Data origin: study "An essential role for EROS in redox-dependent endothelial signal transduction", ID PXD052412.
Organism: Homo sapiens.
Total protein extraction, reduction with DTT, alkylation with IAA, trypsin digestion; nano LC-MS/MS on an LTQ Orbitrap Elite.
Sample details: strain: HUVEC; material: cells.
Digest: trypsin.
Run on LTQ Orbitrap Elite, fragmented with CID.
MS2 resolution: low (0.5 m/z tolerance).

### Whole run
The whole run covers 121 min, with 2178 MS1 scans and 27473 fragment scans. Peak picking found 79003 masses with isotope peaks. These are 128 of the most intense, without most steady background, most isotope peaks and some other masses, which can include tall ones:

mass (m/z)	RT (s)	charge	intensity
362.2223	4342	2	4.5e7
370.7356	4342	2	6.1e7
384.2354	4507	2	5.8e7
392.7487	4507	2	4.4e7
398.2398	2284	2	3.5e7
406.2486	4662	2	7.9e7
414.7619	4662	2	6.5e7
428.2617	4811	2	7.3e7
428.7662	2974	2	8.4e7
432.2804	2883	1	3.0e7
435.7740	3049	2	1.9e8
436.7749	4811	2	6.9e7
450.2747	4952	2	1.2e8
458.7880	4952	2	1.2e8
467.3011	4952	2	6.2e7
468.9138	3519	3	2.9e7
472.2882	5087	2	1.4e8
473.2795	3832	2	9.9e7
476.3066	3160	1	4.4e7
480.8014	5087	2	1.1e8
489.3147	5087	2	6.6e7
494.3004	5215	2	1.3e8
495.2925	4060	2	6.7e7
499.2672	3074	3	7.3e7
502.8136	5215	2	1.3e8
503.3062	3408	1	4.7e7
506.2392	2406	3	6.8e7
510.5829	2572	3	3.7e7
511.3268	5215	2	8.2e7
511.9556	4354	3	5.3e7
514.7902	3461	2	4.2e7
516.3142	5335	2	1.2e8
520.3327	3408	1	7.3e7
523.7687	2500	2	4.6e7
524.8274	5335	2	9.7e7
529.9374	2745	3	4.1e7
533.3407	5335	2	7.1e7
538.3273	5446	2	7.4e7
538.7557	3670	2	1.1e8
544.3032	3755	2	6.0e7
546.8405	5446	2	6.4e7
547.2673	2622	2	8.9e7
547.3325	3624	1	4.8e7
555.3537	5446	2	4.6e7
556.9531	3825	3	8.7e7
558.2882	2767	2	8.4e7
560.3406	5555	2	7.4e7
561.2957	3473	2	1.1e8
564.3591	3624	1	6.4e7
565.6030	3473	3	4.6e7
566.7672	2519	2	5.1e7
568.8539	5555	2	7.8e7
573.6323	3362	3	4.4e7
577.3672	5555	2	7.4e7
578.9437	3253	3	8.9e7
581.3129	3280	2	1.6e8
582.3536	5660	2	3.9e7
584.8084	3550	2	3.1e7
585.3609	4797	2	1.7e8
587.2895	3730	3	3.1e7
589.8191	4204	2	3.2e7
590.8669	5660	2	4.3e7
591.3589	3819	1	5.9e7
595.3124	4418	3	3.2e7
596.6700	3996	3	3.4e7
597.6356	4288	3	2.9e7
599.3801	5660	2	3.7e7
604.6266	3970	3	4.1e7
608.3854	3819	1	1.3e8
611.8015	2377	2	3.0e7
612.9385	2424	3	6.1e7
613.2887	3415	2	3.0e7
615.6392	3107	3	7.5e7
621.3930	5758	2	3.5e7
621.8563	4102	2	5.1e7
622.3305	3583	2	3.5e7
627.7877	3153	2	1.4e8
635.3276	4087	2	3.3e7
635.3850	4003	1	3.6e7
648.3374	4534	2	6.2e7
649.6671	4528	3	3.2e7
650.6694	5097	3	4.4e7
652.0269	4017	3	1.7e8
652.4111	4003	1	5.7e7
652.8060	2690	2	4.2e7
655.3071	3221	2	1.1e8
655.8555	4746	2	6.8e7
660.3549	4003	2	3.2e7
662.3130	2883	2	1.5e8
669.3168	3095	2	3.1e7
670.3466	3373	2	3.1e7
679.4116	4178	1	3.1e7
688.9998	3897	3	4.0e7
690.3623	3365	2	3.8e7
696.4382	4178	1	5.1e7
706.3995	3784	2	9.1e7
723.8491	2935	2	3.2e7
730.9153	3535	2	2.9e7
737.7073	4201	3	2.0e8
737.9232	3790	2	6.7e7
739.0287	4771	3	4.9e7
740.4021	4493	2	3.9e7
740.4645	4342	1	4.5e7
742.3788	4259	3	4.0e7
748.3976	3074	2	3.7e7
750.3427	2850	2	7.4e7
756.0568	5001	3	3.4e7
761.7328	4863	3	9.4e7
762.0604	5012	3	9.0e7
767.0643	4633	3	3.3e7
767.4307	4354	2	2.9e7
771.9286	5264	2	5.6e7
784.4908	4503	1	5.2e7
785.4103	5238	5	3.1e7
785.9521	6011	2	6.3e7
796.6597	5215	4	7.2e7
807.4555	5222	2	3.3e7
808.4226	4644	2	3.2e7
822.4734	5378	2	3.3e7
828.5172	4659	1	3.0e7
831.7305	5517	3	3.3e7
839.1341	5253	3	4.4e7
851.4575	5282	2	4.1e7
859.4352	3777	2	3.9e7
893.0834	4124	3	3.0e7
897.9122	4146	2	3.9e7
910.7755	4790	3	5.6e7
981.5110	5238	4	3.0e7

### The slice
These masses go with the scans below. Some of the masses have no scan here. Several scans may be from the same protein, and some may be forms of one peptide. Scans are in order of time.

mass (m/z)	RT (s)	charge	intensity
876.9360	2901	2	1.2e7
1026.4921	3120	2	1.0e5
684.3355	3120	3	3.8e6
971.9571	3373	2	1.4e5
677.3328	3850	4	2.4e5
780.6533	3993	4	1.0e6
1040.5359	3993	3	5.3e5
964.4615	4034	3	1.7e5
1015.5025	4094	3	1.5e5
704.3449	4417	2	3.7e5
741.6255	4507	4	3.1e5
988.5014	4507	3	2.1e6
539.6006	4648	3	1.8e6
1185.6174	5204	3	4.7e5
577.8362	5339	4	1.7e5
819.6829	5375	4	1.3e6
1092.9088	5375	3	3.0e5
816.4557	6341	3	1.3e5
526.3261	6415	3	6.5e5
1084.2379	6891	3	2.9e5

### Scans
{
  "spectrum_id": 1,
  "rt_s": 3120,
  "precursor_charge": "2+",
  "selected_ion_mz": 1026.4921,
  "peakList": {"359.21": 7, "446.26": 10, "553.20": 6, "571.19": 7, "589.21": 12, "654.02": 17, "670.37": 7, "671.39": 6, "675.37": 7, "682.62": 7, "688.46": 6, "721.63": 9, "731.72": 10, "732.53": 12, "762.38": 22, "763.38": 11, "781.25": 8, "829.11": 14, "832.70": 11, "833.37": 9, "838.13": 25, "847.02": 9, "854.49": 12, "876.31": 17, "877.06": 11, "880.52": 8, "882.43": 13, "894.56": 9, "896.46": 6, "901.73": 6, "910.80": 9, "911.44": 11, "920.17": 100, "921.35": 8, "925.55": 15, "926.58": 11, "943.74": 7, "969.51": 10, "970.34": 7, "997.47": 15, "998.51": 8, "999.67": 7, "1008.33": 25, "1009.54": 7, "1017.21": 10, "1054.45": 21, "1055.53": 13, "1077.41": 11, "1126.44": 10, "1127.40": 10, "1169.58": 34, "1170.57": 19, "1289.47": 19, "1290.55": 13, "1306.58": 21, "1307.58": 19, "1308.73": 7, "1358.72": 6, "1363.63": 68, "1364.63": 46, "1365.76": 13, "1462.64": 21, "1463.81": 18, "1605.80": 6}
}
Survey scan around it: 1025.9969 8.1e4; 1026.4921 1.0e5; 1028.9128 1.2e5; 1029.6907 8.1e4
Putative peptide: IVSSSDVGHDEYSTQSLVK isolated at M+1
Match confidence: 0.65
Not ruled out: IVSSSDVGHDEYSTQ(+0.98)SLVK, probability 0.20
Either deamidation, or the instrument picked a heavier isotope.
Protein: Spectrin beta chain, non-erythrocytic 1 (SPTBN1, Q01082), if the peptide is right
Peak assignments, taking the likeliest candidate:
y4	446.26
y6	675.37
y7	762.38
y8	925.55
y9	1054.45
y10	1169.58
y11	1306.58
y11++	654.02
y12	1363.63
y13	1462.64
y13++	731.72
y15++	833.37
y16++	876.31
y17++	920.17
b6	589.21
b7	688.46
b9	882.43
b10	997.47
b11	1126.44
b12	1289.47
b15	1605.80
b16++	847.02
b6-H2O	571.19
b7-H2O	670.37
y18++ or a10	969.51
parent-H2O++	1017.21
y7 iso1	763.38
y8 iso1	926.58
b10 iso1	998.51
y9 iso1	1055.53
y10 iso1	1170.57
b12 iso1	1290.55
y11 iso1	1307.58
y12 iso1	1364.63
y13 iso1	1463.81

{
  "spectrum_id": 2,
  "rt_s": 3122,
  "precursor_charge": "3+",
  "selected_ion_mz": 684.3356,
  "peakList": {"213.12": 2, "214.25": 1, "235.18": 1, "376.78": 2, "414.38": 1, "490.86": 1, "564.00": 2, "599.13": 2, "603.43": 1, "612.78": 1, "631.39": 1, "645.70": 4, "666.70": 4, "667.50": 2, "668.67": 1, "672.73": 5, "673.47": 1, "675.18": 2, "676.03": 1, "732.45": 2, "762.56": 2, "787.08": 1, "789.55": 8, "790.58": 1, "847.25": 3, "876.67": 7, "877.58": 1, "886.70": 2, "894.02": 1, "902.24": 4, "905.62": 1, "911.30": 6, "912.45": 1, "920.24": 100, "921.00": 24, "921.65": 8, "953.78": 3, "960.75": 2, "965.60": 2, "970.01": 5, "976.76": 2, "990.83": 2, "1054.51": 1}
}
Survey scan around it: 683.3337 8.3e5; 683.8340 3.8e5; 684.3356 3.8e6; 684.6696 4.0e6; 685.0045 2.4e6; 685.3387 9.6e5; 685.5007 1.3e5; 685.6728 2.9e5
Putative peptide: IVSSSDVGHDEYSTQSLVK
Match confidence: 0.90
Not ruled out: none in contention
Protein: Spectrin beta chain, non-erythrocytic 1 (SPTBN1, Q01082)
Peak assignments:
y6	675.18
y14++	789.55
y16++	876.67
y17++	920.24
b2	213.12

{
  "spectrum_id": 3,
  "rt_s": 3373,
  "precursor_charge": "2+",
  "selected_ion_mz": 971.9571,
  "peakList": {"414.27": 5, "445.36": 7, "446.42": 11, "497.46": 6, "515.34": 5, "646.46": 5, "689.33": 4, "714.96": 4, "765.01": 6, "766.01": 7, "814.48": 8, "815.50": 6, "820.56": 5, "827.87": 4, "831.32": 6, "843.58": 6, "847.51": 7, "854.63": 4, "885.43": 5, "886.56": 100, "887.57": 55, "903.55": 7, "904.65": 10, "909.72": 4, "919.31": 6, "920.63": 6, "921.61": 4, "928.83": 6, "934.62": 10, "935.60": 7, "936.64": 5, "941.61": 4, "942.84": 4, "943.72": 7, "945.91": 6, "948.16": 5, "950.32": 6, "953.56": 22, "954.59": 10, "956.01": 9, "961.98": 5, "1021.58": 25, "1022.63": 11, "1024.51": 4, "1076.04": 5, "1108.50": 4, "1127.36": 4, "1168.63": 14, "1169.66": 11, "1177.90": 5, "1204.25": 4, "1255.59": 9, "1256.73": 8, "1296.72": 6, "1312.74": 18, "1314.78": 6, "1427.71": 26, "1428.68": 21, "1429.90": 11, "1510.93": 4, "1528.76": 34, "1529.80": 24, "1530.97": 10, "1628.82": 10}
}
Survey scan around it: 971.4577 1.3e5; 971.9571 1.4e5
Putative peptide: GSGIVTN(+0.98)GSFSSSNAEGLEK isolated at M+1
Match confidence: 0.90
Not ruled out: none in contention
Protein: Rho GTPase-activating protein 24 (ARHGAP24, Q8N264)
Peak assignments:
y4	446.42
y6	646.46
y8	847.51
y9	934.62
y10	1021.58
y11	1168.63
y12	1255.59
y13	1312.74
y14	1427.71
y15	1528.76
y15++	765.01
y16++	814.48
b5	414.27
b6	515.34
b14	1296.72
b6-H2O	497.46
b10-H2O	903.55
y9 iso1	935.60
y10 iso1	1022.63
y11 iso1	1169.66
y12 iso1	1256.73
y14 iso1	1428.68
y15 iso1	1529.80

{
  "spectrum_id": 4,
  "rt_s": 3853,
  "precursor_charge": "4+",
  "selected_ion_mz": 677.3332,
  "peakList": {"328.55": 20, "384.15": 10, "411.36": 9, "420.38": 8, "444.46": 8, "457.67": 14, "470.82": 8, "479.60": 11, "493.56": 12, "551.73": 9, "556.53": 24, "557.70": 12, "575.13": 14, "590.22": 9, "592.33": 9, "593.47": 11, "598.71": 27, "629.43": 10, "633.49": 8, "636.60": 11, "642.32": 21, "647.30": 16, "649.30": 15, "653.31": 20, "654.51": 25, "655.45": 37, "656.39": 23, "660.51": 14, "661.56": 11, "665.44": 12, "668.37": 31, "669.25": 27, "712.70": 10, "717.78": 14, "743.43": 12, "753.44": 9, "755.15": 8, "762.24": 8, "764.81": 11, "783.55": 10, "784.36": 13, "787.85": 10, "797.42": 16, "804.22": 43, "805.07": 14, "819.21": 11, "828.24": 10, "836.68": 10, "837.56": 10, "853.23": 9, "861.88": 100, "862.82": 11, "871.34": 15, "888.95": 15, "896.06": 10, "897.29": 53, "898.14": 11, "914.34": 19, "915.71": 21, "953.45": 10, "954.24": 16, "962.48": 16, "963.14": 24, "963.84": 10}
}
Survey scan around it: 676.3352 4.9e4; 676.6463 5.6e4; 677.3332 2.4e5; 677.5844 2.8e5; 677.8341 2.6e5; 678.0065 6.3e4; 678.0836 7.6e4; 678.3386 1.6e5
Putative peptide: KENALVQMADGNQAQLAMSHLN(+0.98)GHK
Match confidence: 0.40
Not ruled out: KENALVQMADGN(+0.98)QAQLAMSHLNGHK, probability 0.20
The doubt is over which residue is modified.
Protein: Polypyrimidine tract-binding protein 1 (PTBP1, P26599), if the peptide is right
Peak assignments, taking the likeliest candidate:
y12++	654.51
y15++	804.22
y16++	861.88
y17++	897.29
y18++	962.48
b6	655.45
b7	783.55
b9++	493.56
b12++	636.60

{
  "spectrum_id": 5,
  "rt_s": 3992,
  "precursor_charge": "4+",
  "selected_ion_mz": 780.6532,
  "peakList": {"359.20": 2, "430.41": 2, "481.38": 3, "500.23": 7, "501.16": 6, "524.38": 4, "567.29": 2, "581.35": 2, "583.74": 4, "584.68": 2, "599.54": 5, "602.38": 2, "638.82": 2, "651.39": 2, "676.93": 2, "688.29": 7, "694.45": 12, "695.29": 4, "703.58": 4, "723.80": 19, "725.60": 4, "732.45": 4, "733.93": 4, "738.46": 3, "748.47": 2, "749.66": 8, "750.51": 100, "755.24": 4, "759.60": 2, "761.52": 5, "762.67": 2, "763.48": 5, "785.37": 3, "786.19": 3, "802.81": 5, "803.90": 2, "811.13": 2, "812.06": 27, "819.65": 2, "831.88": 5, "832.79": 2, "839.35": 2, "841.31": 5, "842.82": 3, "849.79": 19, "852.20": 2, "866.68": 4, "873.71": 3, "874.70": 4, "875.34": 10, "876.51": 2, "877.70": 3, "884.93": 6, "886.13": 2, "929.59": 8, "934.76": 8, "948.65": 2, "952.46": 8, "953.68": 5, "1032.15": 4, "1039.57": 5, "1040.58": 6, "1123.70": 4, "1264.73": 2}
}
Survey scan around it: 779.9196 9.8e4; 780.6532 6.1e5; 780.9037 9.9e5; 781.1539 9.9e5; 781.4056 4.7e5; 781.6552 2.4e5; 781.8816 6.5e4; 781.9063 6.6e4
Putative peptide: VASGPSPGEGISPQSAQAPQAPGDNHVVPVLR
Match confidence: 0.90
Not ruled out: none in contention
Protein: Major vault protein (MVP, Q14764)
Peak assignments:
y7	819.65
y16++	849.79
y17++	884.93
y20+++	694.45
y21+++	723.80
b10	839.35
b11	952.46
b12	1039.57
b14	1264.73

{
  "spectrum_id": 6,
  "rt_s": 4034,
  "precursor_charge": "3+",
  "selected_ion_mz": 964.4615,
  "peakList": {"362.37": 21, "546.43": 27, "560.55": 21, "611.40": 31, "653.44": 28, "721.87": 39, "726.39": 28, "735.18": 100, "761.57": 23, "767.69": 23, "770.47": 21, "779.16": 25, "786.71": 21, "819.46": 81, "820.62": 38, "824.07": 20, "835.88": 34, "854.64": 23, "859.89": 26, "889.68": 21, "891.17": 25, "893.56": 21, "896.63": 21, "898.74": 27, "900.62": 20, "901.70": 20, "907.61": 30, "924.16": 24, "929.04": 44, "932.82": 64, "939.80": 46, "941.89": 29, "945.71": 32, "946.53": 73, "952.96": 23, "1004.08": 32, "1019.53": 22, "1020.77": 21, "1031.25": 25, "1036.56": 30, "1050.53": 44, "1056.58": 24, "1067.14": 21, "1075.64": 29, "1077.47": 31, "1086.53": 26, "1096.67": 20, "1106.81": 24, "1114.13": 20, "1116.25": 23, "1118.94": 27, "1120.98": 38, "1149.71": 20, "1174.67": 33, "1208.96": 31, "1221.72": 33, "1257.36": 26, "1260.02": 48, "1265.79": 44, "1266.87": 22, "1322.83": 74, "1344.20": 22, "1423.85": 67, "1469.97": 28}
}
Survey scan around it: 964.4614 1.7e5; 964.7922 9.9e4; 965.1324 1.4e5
Putative peptide: TFGPASISHDNNNISSTSELGTDLANTK
Match confidence: 0.90
Not ruled out: none in contention
Protein: Dystonin (DST, Q03001)
Peak assignments:
y3	362.37
y5	546.43
y8	819.46
y9	932.82
y14	1423.85
b8	761.57
b9	898.74
b14++	735.18
b22++	1116.25
b25++	1265.79
b21-H2O++	1056.58
y8 iso1	820.62

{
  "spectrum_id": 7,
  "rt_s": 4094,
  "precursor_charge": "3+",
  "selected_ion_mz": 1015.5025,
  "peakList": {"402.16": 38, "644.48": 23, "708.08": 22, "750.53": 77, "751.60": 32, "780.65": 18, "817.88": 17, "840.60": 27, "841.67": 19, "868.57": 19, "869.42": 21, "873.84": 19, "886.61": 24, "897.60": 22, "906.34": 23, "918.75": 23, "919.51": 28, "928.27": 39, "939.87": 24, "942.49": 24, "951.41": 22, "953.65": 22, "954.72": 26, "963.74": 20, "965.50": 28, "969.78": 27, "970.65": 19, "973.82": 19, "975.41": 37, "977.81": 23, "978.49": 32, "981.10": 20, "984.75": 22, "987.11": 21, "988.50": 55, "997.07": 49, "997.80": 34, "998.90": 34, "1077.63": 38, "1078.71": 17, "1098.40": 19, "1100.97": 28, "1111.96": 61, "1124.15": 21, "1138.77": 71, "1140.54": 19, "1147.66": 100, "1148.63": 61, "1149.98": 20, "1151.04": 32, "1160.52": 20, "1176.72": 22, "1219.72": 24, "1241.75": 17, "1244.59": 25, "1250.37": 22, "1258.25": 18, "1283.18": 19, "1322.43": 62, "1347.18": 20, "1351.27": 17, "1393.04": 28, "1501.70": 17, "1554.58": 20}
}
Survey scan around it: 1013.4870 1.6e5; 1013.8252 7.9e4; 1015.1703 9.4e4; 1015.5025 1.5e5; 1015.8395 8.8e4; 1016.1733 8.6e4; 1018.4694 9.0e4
Putative peptide: HGIILNSEIATN(+0.98)GETSDTLNNVGYQGPTK
Match confidence: 0.70
Not ruled out: HGIILN(+0.98)SEIATNGETSDTLNNVGYQGPTK, probability 0.10
The doubt is over which residue is modified.
Protein: Leucine-rich repeat flightless-interacting protein 1 (LRRFIP1, Q32MZ4), if the peptide is right
Peak assignments, taking the likeliest candidate:
y4	402.16
y7	750.53
y9	963.74
y10	1077.63
y19++	998.90
b9	977.81
b18++	928.27
b19++	984.75
b23++	1176.72
b24++	1258.25
b25++	1322.43
b17-H2O++	868.57
y7 iso1	751.60
y10 iso1	1078.71

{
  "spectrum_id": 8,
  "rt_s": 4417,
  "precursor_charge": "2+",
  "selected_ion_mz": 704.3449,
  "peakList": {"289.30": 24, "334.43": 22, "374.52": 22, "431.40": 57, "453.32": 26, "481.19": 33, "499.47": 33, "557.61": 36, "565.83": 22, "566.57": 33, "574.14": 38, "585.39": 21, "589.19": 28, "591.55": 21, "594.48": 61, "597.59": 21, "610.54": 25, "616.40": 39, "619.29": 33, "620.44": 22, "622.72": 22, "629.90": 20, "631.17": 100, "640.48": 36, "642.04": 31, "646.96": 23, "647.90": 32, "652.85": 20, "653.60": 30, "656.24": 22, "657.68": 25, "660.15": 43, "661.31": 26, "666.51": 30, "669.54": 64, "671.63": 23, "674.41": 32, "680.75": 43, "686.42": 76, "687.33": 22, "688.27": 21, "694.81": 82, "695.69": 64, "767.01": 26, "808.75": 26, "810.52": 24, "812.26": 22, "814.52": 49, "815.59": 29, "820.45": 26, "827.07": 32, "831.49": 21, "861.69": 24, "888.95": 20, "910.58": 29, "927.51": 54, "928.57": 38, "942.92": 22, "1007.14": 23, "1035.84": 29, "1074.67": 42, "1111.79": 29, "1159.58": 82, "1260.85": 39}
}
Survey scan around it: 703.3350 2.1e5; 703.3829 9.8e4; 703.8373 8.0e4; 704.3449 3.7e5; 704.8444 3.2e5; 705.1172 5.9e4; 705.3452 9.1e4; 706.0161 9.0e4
Putative peptide: GYIFIDEAHITE
Match confidence: 0.98
Not ruled out: none in contention
Protein: Alpha-2-macroglobulin (A2M, Q7SIH1, Bos taurus), a common contaminant
Peak assignments:
y4	499.47
y7	814.52
y8	927.51
y9	1074.67
b3	334.43
b4	481.19
b5	594.48
b10	1159.58
b11	1260.85
b11++	631.17
b7-H2O	820.45
a4	453.32
y7 iso1	815.59
y8 iso1	928.57

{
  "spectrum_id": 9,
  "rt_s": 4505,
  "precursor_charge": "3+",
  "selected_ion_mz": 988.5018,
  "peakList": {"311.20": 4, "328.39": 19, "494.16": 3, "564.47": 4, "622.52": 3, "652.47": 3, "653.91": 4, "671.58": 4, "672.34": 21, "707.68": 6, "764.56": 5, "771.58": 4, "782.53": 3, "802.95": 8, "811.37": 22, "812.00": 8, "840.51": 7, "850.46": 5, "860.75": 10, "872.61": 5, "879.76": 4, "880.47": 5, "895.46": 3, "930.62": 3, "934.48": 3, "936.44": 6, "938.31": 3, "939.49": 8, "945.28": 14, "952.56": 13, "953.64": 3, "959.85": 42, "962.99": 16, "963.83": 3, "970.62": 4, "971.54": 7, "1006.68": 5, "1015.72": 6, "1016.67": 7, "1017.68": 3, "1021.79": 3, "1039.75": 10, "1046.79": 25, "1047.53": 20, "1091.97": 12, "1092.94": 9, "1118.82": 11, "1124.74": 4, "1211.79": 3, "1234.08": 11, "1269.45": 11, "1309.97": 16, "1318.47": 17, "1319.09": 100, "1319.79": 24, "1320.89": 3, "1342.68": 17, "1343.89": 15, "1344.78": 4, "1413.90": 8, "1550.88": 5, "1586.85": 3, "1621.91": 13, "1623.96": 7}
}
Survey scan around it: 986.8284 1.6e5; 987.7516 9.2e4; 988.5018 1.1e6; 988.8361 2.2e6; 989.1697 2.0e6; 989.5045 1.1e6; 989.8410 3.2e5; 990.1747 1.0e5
Against scan 5, the neutral mass is about 156.10 Da lighter. The peaks in common include scan 5's b11 and b12. Moved by the same mass, divided by the ion's charge: that scan's y16++ to 771.58 (y15++ here).
Putative peptide: VASGPSPGEGISPQSAQAPQAPGDNHVVPVL
Match confidence: 0.90
Not ruled out: none in contention
Protein: Major vault protein (MVP, Q14764)
Peak assignments:
y3	328.39
y10	1046.79
y13	1342.68
y13++	672.34
y14	1413.90
y14++	707.68
y15++	771.58
y19++	962.99
y20++	1006.68
y22++	1091.97
b9	782.53
b11	952.56
b12	1039.75
b17	1550.88
b18	1621.91
b21++	959.85
b27++	1269.45
b28++	1319.09
b9-H2O	764.56
b13-H2O	1118.82
b28-H2O++	1309.97
b18++ or a10	811.37
b11 iso1	953.64

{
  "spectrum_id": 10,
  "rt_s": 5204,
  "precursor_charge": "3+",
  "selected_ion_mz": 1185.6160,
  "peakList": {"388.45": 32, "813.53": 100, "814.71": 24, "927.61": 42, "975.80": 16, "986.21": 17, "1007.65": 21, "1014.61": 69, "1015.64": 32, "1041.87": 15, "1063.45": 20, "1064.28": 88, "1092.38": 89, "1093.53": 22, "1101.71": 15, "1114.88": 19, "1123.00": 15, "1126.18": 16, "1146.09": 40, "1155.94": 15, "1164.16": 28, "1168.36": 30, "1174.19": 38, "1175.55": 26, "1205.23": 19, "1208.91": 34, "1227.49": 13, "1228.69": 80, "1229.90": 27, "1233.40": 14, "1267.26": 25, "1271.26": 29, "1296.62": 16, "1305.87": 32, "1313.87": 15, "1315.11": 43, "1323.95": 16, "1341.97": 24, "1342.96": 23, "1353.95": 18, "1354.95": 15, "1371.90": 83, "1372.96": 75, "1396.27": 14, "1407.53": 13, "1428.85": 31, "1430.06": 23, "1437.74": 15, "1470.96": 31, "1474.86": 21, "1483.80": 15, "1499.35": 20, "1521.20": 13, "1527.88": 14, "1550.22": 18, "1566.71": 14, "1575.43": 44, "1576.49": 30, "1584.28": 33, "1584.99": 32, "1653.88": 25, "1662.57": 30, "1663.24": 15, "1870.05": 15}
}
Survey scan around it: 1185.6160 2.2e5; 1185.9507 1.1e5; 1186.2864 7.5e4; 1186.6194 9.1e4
Putative peptide: LITKPQNLNDAYGPPSN(+0.98)FLEIDVSNPQTVGVGR
Match confidence: 0.60
Not ruled out: none in contention
Protein: Sorting nexin-3 (SNX3, O60493), if the peptide is right
Peak assignments:
y4	388.45
y8	813.53
y9	927.61
y10	1014.61
y12	1228.69
y13	1341.97
y14	1470.96
y20++	1064.28
y21++	1092.38
y22++	1174.19
y24++	1267.26
y27++	1437.74
y29++	1550.22
b11	1208.91
b13	1428.85
b21++	1164.16
b23++	1271.26
b24++	1315.11
b29++	1584.28
b31++	1662.57
b12-H2O	1353.95
b24-H2O++	1305.87
b29-H2O++	1575.43
y13-H2O or y25++	1323.95
b12 or b25++	1371.90
y8 iso1	814.71
y13 iso1	1342.96
b12-H2O iso1	1354.95

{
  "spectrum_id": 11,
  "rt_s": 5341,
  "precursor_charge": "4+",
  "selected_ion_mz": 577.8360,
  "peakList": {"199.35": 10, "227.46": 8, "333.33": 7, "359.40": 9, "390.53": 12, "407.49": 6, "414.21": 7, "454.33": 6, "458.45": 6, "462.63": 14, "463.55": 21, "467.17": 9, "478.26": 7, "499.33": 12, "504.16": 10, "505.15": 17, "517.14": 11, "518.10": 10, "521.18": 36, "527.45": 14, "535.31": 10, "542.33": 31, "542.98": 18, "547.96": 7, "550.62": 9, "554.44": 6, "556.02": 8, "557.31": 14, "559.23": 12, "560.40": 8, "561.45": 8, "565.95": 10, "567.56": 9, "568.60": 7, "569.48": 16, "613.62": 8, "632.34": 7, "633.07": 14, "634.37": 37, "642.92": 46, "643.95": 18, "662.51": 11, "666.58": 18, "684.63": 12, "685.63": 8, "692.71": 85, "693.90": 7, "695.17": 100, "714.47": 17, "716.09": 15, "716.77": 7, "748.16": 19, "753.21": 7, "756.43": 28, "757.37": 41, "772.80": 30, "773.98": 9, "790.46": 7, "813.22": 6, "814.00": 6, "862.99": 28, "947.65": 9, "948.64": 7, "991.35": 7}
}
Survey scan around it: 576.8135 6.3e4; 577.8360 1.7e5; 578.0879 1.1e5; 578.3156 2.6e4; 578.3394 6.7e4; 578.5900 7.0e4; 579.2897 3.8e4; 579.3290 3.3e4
Putative peptide: LLTSGIVIQVFPLHDSEALKK
Match confidence: 0.99
Not ruled out: none in contention
Protein: Anoctamin-10 (ANO10, Q9NW15)
Peak assignments:
y7	790.46
y9++	521.18
y10++	569.48
y11++	642.92
y12++	692.71
y13++	756.43
y14++	813.22
y14+++	542.33
y17++	947.65
y18++	991.35
y19+++	695.17
b5-H2O	454.33

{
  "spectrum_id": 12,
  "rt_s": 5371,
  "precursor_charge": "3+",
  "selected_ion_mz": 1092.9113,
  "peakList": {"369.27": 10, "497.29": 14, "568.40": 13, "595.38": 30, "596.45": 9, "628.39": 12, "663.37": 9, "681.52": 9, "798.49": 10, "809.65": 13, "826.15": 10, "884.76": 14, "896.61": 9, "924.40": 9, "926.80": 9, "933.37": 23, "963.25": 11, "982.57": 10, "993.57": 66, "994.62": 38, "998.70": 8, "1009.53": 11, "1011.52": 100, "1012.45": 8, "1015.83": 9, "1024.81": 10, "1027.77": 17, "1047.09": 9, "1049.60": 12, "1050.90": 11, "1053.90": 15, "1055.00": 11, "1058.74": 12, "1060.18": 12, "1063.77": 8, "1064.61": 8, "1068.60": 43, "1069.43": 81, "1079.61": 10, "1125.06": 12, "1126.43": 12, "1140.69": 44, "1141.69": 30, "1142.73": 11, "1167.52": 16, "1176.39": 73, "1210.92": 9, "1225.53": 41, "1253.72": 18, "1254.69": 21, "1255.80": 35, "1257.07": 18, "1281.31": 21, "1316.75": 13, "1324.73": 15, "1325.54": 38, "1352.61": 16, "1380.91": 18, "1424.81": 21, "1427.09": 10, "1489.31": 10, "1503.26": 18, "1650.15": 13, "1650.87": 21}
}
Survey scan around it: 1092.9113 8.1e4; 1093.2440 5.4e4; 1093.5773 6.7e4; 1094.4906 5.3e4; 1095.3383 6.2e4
Putative peptide: LSVEAQAQVTLN(+0.98)GVSKPEAVLFPVSDWHPR isolated at M+1
Match confidence: 0.90
Not ruled out: none in contention
Protein: Integrin alpha-5 (ITGA5, P08648)
Peak assignments:
y4	595.38
y7	896.61
y8	993.57
y8++	497.29
y10	1253.72
y16++	933.37
y17++	982.57
y18++	1011.52
y20++	1125.06
y22++	1225.53
y24++	1324.73
b6	628.39
b12	1255.80
b28++	1503.26
b7-H2O	681.52
b10-H2O	1009.53
y19++ or b21++	1068.60
b11 or y9	1140.69
y4 iso1	596.45
y8 iso1	994.62

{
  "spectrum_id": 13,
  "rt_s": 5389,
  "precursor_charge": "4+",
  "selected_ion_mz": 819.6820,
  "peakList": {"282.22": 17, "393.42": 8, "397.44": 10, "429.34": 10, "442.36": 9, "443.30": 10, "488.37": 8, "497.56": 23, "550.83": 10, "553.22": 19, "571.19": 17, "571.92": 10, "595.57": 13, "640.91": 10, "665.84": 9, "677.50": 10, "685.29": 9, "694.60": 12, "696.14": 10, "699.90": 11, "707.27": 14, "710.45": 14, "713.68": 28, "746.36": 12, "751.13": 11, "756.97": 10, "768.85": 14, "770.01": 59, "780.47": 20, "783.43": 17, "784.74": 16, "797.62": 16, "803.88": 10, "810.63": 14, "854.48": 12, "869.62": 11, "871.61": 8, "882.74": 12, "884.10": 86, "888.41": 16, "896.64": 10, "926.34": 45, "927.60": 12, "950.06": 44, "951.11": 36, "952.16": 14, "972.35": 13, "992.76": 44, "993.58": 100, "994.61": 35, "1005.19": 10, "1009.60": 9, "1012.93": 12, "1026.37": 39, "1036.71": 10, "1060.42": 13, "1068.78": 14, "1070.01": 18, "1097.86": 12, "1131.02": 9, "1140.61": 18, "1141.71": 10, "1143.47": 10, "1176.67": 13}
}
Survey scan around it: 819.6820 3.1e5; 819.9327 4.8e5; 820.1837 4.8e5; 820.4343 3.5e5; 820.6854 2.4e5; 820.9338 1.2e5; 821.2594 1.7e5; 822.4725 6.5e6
Putative peptide: LSVEAQAQVTLN(+0.98)GVSKPEAVLFPVSDWHPR
Match confidence: 0.75
Not ruled out: LSVEAQ(+0.98)AQVTLNGVSKPEAVLFPVSDWHPR, probability 0.05; LSVEAQAQ(+0.98)VTLNGVSKPEAVLFPVSDWHPR, probability 0.05
The doubt is over which residue is modified.
Protein: Integrin alpha-5 (ITGA5, P08648)
Peak assignments, taking the likeliest candidate:
y4	595.57
y5	710.45
y6	797.62
y7	896.64
y8	993.58
y8++	497.56
y26+++	950.06
b4	429.34
b3-H2O	282.22
b10-H2O	1009.60
y25+++ or b9	926.34
y19++ or b21++	1068.78
y9 or b11	1140.61
y8 iso1	994.61

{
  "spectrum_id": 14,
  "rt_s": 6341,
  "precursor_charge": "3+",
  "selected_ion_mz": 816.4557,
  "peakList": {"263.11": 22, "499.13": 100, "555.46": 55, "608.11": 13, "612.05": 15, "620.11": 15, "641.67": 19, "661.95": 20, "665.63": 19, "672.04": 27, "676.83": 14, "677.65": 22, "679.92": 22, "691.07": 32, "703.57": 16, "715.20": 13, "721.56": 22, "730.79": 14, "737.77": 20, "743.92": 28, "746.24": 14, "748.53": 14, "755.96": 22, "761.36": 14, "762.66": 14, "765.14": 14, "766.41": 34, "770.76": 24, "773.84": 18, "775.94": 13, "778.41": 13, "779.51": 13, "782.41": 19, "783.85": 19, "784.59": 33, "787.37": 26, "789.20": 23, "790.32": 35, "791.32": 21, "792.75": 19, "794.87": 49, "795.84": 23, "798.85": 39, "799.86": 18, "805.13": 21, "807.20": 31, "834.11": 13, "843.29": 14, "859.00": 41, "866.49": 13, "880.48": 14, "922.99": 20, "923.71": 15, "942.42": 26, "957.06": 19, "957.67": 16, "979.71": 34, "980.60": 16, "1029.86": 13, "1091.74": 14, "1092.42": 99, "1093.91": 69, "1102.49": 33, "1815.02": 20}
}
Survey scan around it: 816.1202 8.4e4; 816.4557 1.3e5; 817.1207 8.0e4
Putative peptide: M(+15.99)LEVLVVKLPLSEHWALPGGSR
Match confidence: 0.50
Not ruled out: FDNLRMLIVEKMLEVFHAIK isolated at M+1, probability 0.20
Different peptides fit this precursor.
Protein: Transient receptor potential cation channel subfamily M member 2 (TRPM2, O94759), if the peptide is right
Peak assignments, taking the likeliest candidate:
y8	843.29
y10++	555.46
y17++	923.71
y19++	1029.86
b7-H2O	782.41
b20++ or y20++	1093.91

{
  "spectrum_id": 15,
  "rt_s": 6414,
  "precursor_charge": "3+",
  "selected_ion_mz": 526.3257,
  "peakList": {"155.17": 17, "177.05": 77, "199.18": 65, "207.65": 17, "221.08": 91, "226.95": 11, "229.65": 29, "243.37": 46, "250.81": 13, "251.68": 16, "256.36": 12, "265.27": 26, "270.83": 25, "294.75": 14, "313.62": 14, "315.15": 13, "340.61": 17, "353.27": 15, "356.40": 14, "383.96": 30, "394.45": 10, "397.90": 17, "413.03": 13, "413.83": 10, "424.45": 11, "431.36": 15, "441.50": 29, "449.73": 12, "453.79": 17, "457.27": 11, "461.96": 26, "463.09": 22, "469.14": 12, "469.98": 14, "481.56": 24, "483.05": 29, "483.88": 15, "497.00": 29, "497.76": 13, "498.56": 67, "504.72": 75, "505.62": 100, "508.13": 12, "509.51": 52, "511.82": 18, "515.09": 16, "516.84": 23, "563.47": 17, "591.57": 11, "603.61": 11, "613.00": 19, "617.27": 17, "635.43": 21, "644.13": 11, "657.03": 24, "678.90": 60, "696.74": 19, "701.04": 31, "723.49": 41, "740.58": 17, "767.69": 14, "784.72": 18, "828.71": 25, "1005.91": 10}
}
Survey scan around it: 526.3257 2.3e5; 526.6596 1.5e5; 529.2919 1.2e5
Putative peptide: VRPSHKRCIVILR
Match confidence: 0.75
Not ruled out: none in contention
Protein: La-related protein 4 (LARP4, Q71RC2), if the peptide is right
Peak assignments:
y4++	250.81
y10++	613.00
y11+++	441.50
b2	256.36
b3++	177.05
b4++	221.08
b7++	431.36
b8++	483.05
b3 or b6++	353.27

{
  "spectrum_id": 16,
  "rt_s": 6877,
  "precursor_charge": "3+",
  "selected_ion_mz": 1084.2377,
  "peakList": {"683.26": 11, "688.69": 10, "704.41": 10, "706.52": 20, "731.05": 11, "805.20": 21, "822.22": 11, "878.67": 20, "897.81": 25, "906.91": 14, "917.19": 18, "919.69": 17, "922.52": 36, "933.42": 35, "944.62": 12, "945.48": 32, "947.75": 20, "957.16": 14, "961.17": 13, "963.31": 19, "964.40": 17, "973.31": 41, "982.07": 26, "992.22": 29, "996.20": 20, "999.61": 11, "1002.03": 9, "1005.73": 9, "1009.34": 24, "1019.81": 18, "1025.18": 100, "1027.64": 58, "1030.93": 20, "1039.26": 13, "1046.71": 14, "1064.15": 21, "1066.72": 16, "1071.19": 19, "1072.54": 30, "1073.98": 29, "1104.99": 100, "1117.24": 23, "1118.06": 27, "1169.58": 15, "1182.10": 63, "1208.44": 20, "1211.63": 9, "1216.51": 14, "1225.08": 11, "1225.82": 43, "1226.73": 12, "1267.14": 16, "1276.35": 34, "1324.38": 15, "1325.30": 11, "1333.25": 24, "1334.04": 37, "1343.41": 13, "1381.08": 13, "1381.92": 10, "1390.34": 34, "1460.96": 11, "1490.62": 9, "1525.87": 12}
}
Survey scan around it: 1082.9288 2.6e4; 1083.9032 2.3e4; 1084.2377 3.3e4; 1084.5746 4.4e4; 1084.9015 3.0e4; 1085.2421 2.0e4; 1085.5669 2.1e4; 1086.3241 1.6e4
Putative peptide: VTLSALDTSESSFTPLVVIELAQ(+0.98)DVKEETK
Match confidence: 0.70
Not ruled out: none in contention
Protein: Anoctamin-10 (ANO10, Q9NW15), if the peptide is right
Peak assignments:
y17++	957.16
y18++	1030.93
y19++	1073.98
y20++	1118.06
y21++	1182.10
y22++	1225.82
y23++	1276.35
y24++	1334.04
y25++	1390.34
y28++	1525.87

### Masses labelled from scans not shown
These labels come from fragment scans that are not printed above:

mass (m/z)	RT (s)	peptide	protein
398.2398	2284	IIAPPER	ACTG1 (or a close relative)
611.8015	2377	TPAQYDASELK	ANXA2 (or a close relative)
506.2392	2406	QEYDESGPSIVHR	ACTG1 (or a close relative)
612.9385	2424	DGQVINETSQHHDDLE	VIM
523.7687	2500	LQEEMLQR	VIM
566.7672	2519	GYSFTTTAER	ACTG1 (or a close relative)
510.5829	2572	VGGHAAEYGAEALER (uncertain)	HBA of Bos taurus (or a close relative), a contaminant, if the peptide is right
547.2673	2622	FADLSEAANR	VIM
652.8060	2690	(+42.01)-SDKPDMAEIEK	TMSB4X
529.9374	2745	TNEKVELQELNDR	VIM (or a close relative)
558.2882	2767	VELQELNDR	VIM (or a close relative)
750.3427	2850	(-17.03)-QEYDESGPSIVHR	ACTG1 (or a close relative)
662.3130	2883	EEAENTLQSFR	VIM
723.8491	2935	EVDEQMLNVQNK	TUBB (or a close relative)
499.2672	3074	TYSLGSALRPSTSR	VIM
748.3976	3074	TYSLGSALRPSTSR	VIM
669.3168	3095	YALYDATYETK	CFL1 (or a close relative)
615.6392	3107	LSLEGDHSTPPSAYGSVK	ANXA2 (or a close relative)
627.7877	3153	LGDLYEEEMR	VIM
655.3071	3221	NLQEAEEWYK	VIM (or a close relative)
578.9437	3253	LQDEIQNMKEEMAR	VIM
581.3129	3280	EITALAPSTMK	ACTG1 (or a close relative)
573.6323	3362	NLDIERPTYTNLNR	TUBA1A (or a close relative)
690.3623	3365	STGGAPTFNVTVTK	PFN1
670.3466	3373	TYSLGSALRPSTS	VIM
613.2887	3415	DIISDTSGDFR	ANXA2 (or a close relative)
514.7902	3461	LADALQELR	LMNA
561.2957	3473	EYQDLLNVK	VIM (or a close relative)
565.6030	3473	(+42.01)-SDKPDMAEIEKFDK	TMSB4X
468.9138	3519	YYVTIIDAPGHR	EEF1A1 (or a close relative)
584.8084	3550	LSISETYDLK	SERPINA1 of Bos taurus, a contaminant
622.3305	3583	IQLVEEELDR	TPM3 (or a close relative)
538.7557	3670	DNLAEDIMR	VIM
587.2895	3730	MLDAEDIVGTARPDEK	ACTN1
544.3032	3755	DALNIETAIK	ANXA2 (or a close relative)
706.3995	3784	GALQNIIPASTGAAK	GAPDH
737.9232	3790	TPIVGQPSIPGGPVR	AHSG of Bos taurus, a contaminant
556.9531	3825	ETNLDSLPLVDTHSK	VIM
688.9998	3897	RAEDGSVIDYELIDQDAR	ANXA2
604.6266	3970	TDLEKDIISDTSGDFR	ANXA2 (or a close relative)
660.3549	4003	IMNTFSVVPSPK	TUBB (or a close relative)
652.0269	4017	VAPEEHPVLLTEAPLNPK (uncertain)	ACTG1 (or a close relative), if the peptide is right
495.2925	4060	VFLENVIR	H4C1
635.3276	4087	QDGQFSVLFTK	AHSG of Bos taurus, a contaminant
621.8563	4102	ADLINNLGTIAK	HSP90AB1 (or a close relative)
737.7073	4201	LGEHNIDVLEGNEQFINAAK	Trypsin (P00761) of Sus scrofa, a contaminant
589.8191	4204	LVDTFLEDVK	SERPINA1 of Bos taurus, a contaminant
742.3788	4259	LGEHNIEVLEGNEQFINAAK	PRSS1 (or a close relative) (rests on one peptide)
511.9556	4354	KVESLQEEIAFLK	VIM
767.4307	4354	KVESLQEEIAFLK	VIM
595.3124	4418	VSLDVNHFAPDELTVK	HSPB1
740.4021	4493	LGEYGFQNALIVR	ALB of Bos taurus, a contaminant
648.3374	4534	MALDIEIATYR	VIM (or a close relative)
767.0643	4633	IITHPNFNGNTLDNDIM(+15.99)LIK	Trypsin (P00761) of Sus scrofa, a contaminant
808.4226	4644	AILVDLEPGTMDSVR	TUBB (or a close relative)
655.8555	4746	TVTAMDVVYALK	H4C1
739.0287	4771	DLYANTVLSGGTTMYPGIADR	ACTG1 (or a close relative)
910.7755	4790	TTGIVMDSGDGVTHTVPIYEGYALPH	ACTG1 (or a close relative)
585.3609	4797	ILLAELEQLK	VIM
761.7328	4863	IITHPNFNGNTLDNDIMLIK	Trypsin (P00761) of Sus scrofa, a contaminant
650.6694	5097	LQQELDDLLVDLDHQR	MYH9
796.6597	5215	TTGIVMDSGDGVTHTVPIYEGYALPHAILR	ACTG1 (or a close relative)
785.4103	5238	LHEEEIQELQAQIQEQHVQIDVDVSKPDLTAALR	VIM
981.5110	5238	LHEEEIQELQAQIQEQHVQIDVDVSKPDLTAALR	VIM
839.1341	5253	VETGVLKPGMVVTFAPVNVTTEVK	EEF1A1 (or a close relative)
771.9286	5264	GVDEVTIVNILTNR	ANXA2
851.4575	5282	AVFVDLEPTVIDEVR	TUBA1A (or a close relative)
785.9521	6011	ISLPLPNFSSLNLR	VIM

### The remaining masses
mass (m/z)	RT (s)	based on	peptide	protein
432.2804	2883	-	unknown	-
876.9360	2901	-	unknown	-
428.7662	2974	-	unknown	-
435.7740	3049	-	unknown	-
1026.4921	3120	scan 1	IVSSSDVGHDEYSTQSLVK isolated at M+1 (uncertain)	SPTBN1, if the peptide is right
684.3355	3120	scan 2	IVSSSDVGHDEYSTQSLVK	SPTBN1
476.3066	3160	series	likely a PEG-type polymer or detergent, in a series with steps of C2H4O	-
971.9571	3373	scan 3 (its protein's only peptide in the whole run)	GSGIVTN(+0.98)GSFSSSNAEGLEK isolated at M+1	ARHGAP24 (rests on one peptide)
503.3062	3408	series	likely a PEG-type polymer or detergent, in a series with steps of C2H4O	-
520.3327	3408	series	likely a PEG-type polymer or detergent, in a series with steps of C2H4O	-
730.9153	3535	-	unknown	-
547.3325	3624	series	likely a PEG-type polymer or detergent, in a series with steps of C2H4O	-
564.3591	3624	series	likely a PEG-type polymer or detergent, in a series with steps of C2H4O	-
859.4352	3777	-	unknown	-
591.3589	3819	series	likely a PEG-type polymer or detergent, in a series with steps of C2H4O	-
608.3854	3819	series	likely a PEG-type polymer or detergent, in a series with steps of C2H4O	-
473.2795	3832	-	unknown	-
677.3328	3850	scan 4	KENALVQMADGNQAQLAMSHLN(+0.98)GHK (only a guess)	PTBP1, if the peptide is right
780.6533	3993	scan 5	VASGPSPGEGISPQSAQAPQAPGDNHVVPVLR	MVP
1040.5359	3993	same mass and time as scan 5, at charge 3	VASGPSPGEGISPQSAQAPQAPGDNHVVPVLR	MVP
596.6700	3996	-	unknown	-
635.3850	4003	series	likely a PEG-type polymer or detergent, in a series with steps of C2H4O	-
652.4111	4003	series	likely a PEG-type polymer or detergent, in a series with steps of C2H4O	-
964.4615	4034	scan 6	TFGPASISHDNNNISSTSELGTDLANTK	DST
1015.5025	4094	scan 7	HGIILNSEIATN(+0.98)GETSDTLNNVGYQGPTK (uncertain)	LRRFIP1, if the peptide is right
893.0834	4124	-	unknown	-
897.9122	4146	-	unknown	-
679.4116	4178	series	likely a PEG-type polymer or detergent, in a series with steps of C2H4O	-
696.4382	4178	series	likely a PEG-type polymer or detergent, in a series with steps of C2H4O	-
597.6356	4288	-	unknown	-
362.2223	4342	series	likely a PEG-type polymer or detergent, in a series with steps of C2H4O	-
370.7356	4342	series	likely a PEG-type polymer or detergent, in a series with steps of C2H4O	-
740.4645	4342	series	likely a PEG-type polymer or detergent, in a series with steps of C2H4O	-
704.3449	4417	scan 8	GYIFIDEAHITE	A2M of Bos taurus, a contaminant
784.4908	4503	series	likely a PEG-type polymer or detergent, in a series with steps of C2H4O	-
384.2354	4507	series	likely a PEG-type polymer or detergent, in a series with steps of C2H4O	-
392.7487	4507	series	likely a PEG-type polymer or detergent, in a series with steps of C2H4O	-
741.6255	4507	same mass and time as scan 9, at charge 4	VASGPSPGEGISPQSAQAPQAPGDNHVVPVL	MVP
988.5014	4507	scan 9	VASGPSPGEGISPQSAQAPQAPGDNHVVPVL	MVP
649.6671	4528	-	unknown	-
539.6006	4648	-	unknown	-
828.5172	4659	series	likely a PEG-type polymer or detergent, in a series with steps of C2H4O	-
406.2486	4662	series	likely a PEG-type polymer or detergent, in a series with steps of C2H4O	-
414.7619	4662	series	likely a PEG-type polymer or detergent, in a series with steps of C2H4O	-
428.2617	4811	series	likely a PEG-type polymer or detergent, in a series with steps of C2H4O	-
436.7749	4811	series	likely a PEG-type polymer or detergent, in a series with steps of C2H4O	-
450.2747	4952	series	likely a PEG-type polymer or detergent, in a series with steps of C2H4O	-
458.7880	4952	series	likely a PEG-type polymer or detergent, in a series with steps of C2H4O	-
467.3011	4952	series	likely a PEG-type polymer or detergent, in a series with steps of C2H4O	-
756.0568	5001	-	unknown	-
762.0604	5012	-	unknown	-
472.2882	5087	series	likely a PEG-type polymer or detergent, in a series with steps of C2H4O	-
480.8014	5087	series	likely a PEG-type polymer or detergent, in a series with steps of C2H4O	-
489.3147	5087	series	likely a PEG-type polymer or detergent, in a series with steps of C2H4O	-
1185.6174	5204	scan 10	LITKPQNLNDAYGPPSN(+0.98)FLEIDVSNPQTVGVGR (uncertain)	SNX3, if the peptide is right
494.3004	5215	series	likely a PEG-type polymer or detergent, in a series with steps of C2H4O	-
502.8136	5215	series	likely a PEG-type polymer or detergent, in a series with steps of C2H4O	-
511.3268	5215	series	likely a PEG-type polymer or detergent, in a series with steps of C2H4O	-
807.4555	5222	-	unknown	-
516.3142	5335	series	likely a PEG-type polymer or detergent, in a series with steps of C2H4O	-
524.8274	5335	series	likely a PEG-type polymer or detergent, in a series with steps of C2H4O	-
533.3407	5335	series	likely a PEG-type polymer or detergent, in a series with steps of C2H4O	-
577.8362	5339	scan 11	LLTSGIVIQVFPLHDSEALKK	ANO10
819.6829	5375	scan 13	LSVEAQAQVTLN(+0.98)GVSKPEAVLFPVSDWHPR (site uncertain)	ITGA5
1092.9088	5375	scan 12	LSVEAQAQVTLN(+0.98)GVSKPEAVLFPVSDWHPR isolated at M+1	ITGA5
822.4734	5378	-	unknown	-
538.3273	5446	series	likely a PEG-type polymer or detergent, in a series with steps of C2H4O	-
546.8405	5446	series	likely a PEG-type polymer or detergent, in a series with steps of C2H4O	-
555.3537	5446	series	likely a PEG-type polymer or detergent, in a series with steps of C2H4O	-
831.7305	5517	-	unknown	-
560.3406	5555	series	likely a PEG-type polymer or detergent, in a series with steps of C2H4O	-
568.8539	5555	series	likely a PEG-type polymer or detergent, in a series with steps of C2H4O	-
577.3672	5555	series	likely a PEG-type polymer or detergent, in a series with steps of C2H4O	-
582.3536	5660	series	likely a PEG-type polymer or detergent, in a series with steps of C2H4O	-
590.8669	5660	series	likely a PEG-type polymer or detergent, in a series with steps of C2H4O	-
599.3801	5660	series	likely a PEG-type polymer or detergent, in a series with steps of C2H4O	-
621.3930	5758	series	likely a PEG-type polymer or detergent, in a series with steps of C2H4O	-
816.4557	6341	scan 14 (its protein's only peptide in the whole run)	M(+15.99)LEVLVVKLPLSEHWALPGGSR (uncertain)	TRPM2, if the peptide is right (rests on one peptide)
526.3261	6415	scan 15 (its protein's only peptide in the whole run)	VRPSHKRCIVILR (uncertain)	LARP4, if the peptide is right (rests on one peptide)
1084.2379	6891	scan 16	VTLSALDTSESSFTPLVVIELAQ(+0.98)DVKEETK (uncertain)	ANO10, if the peptide is right

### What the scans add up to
- Scans 5 and 9: 2 peptides of Major vault protein (MVP, Q14764). These scans cover residues 862-893 of its 893 residues.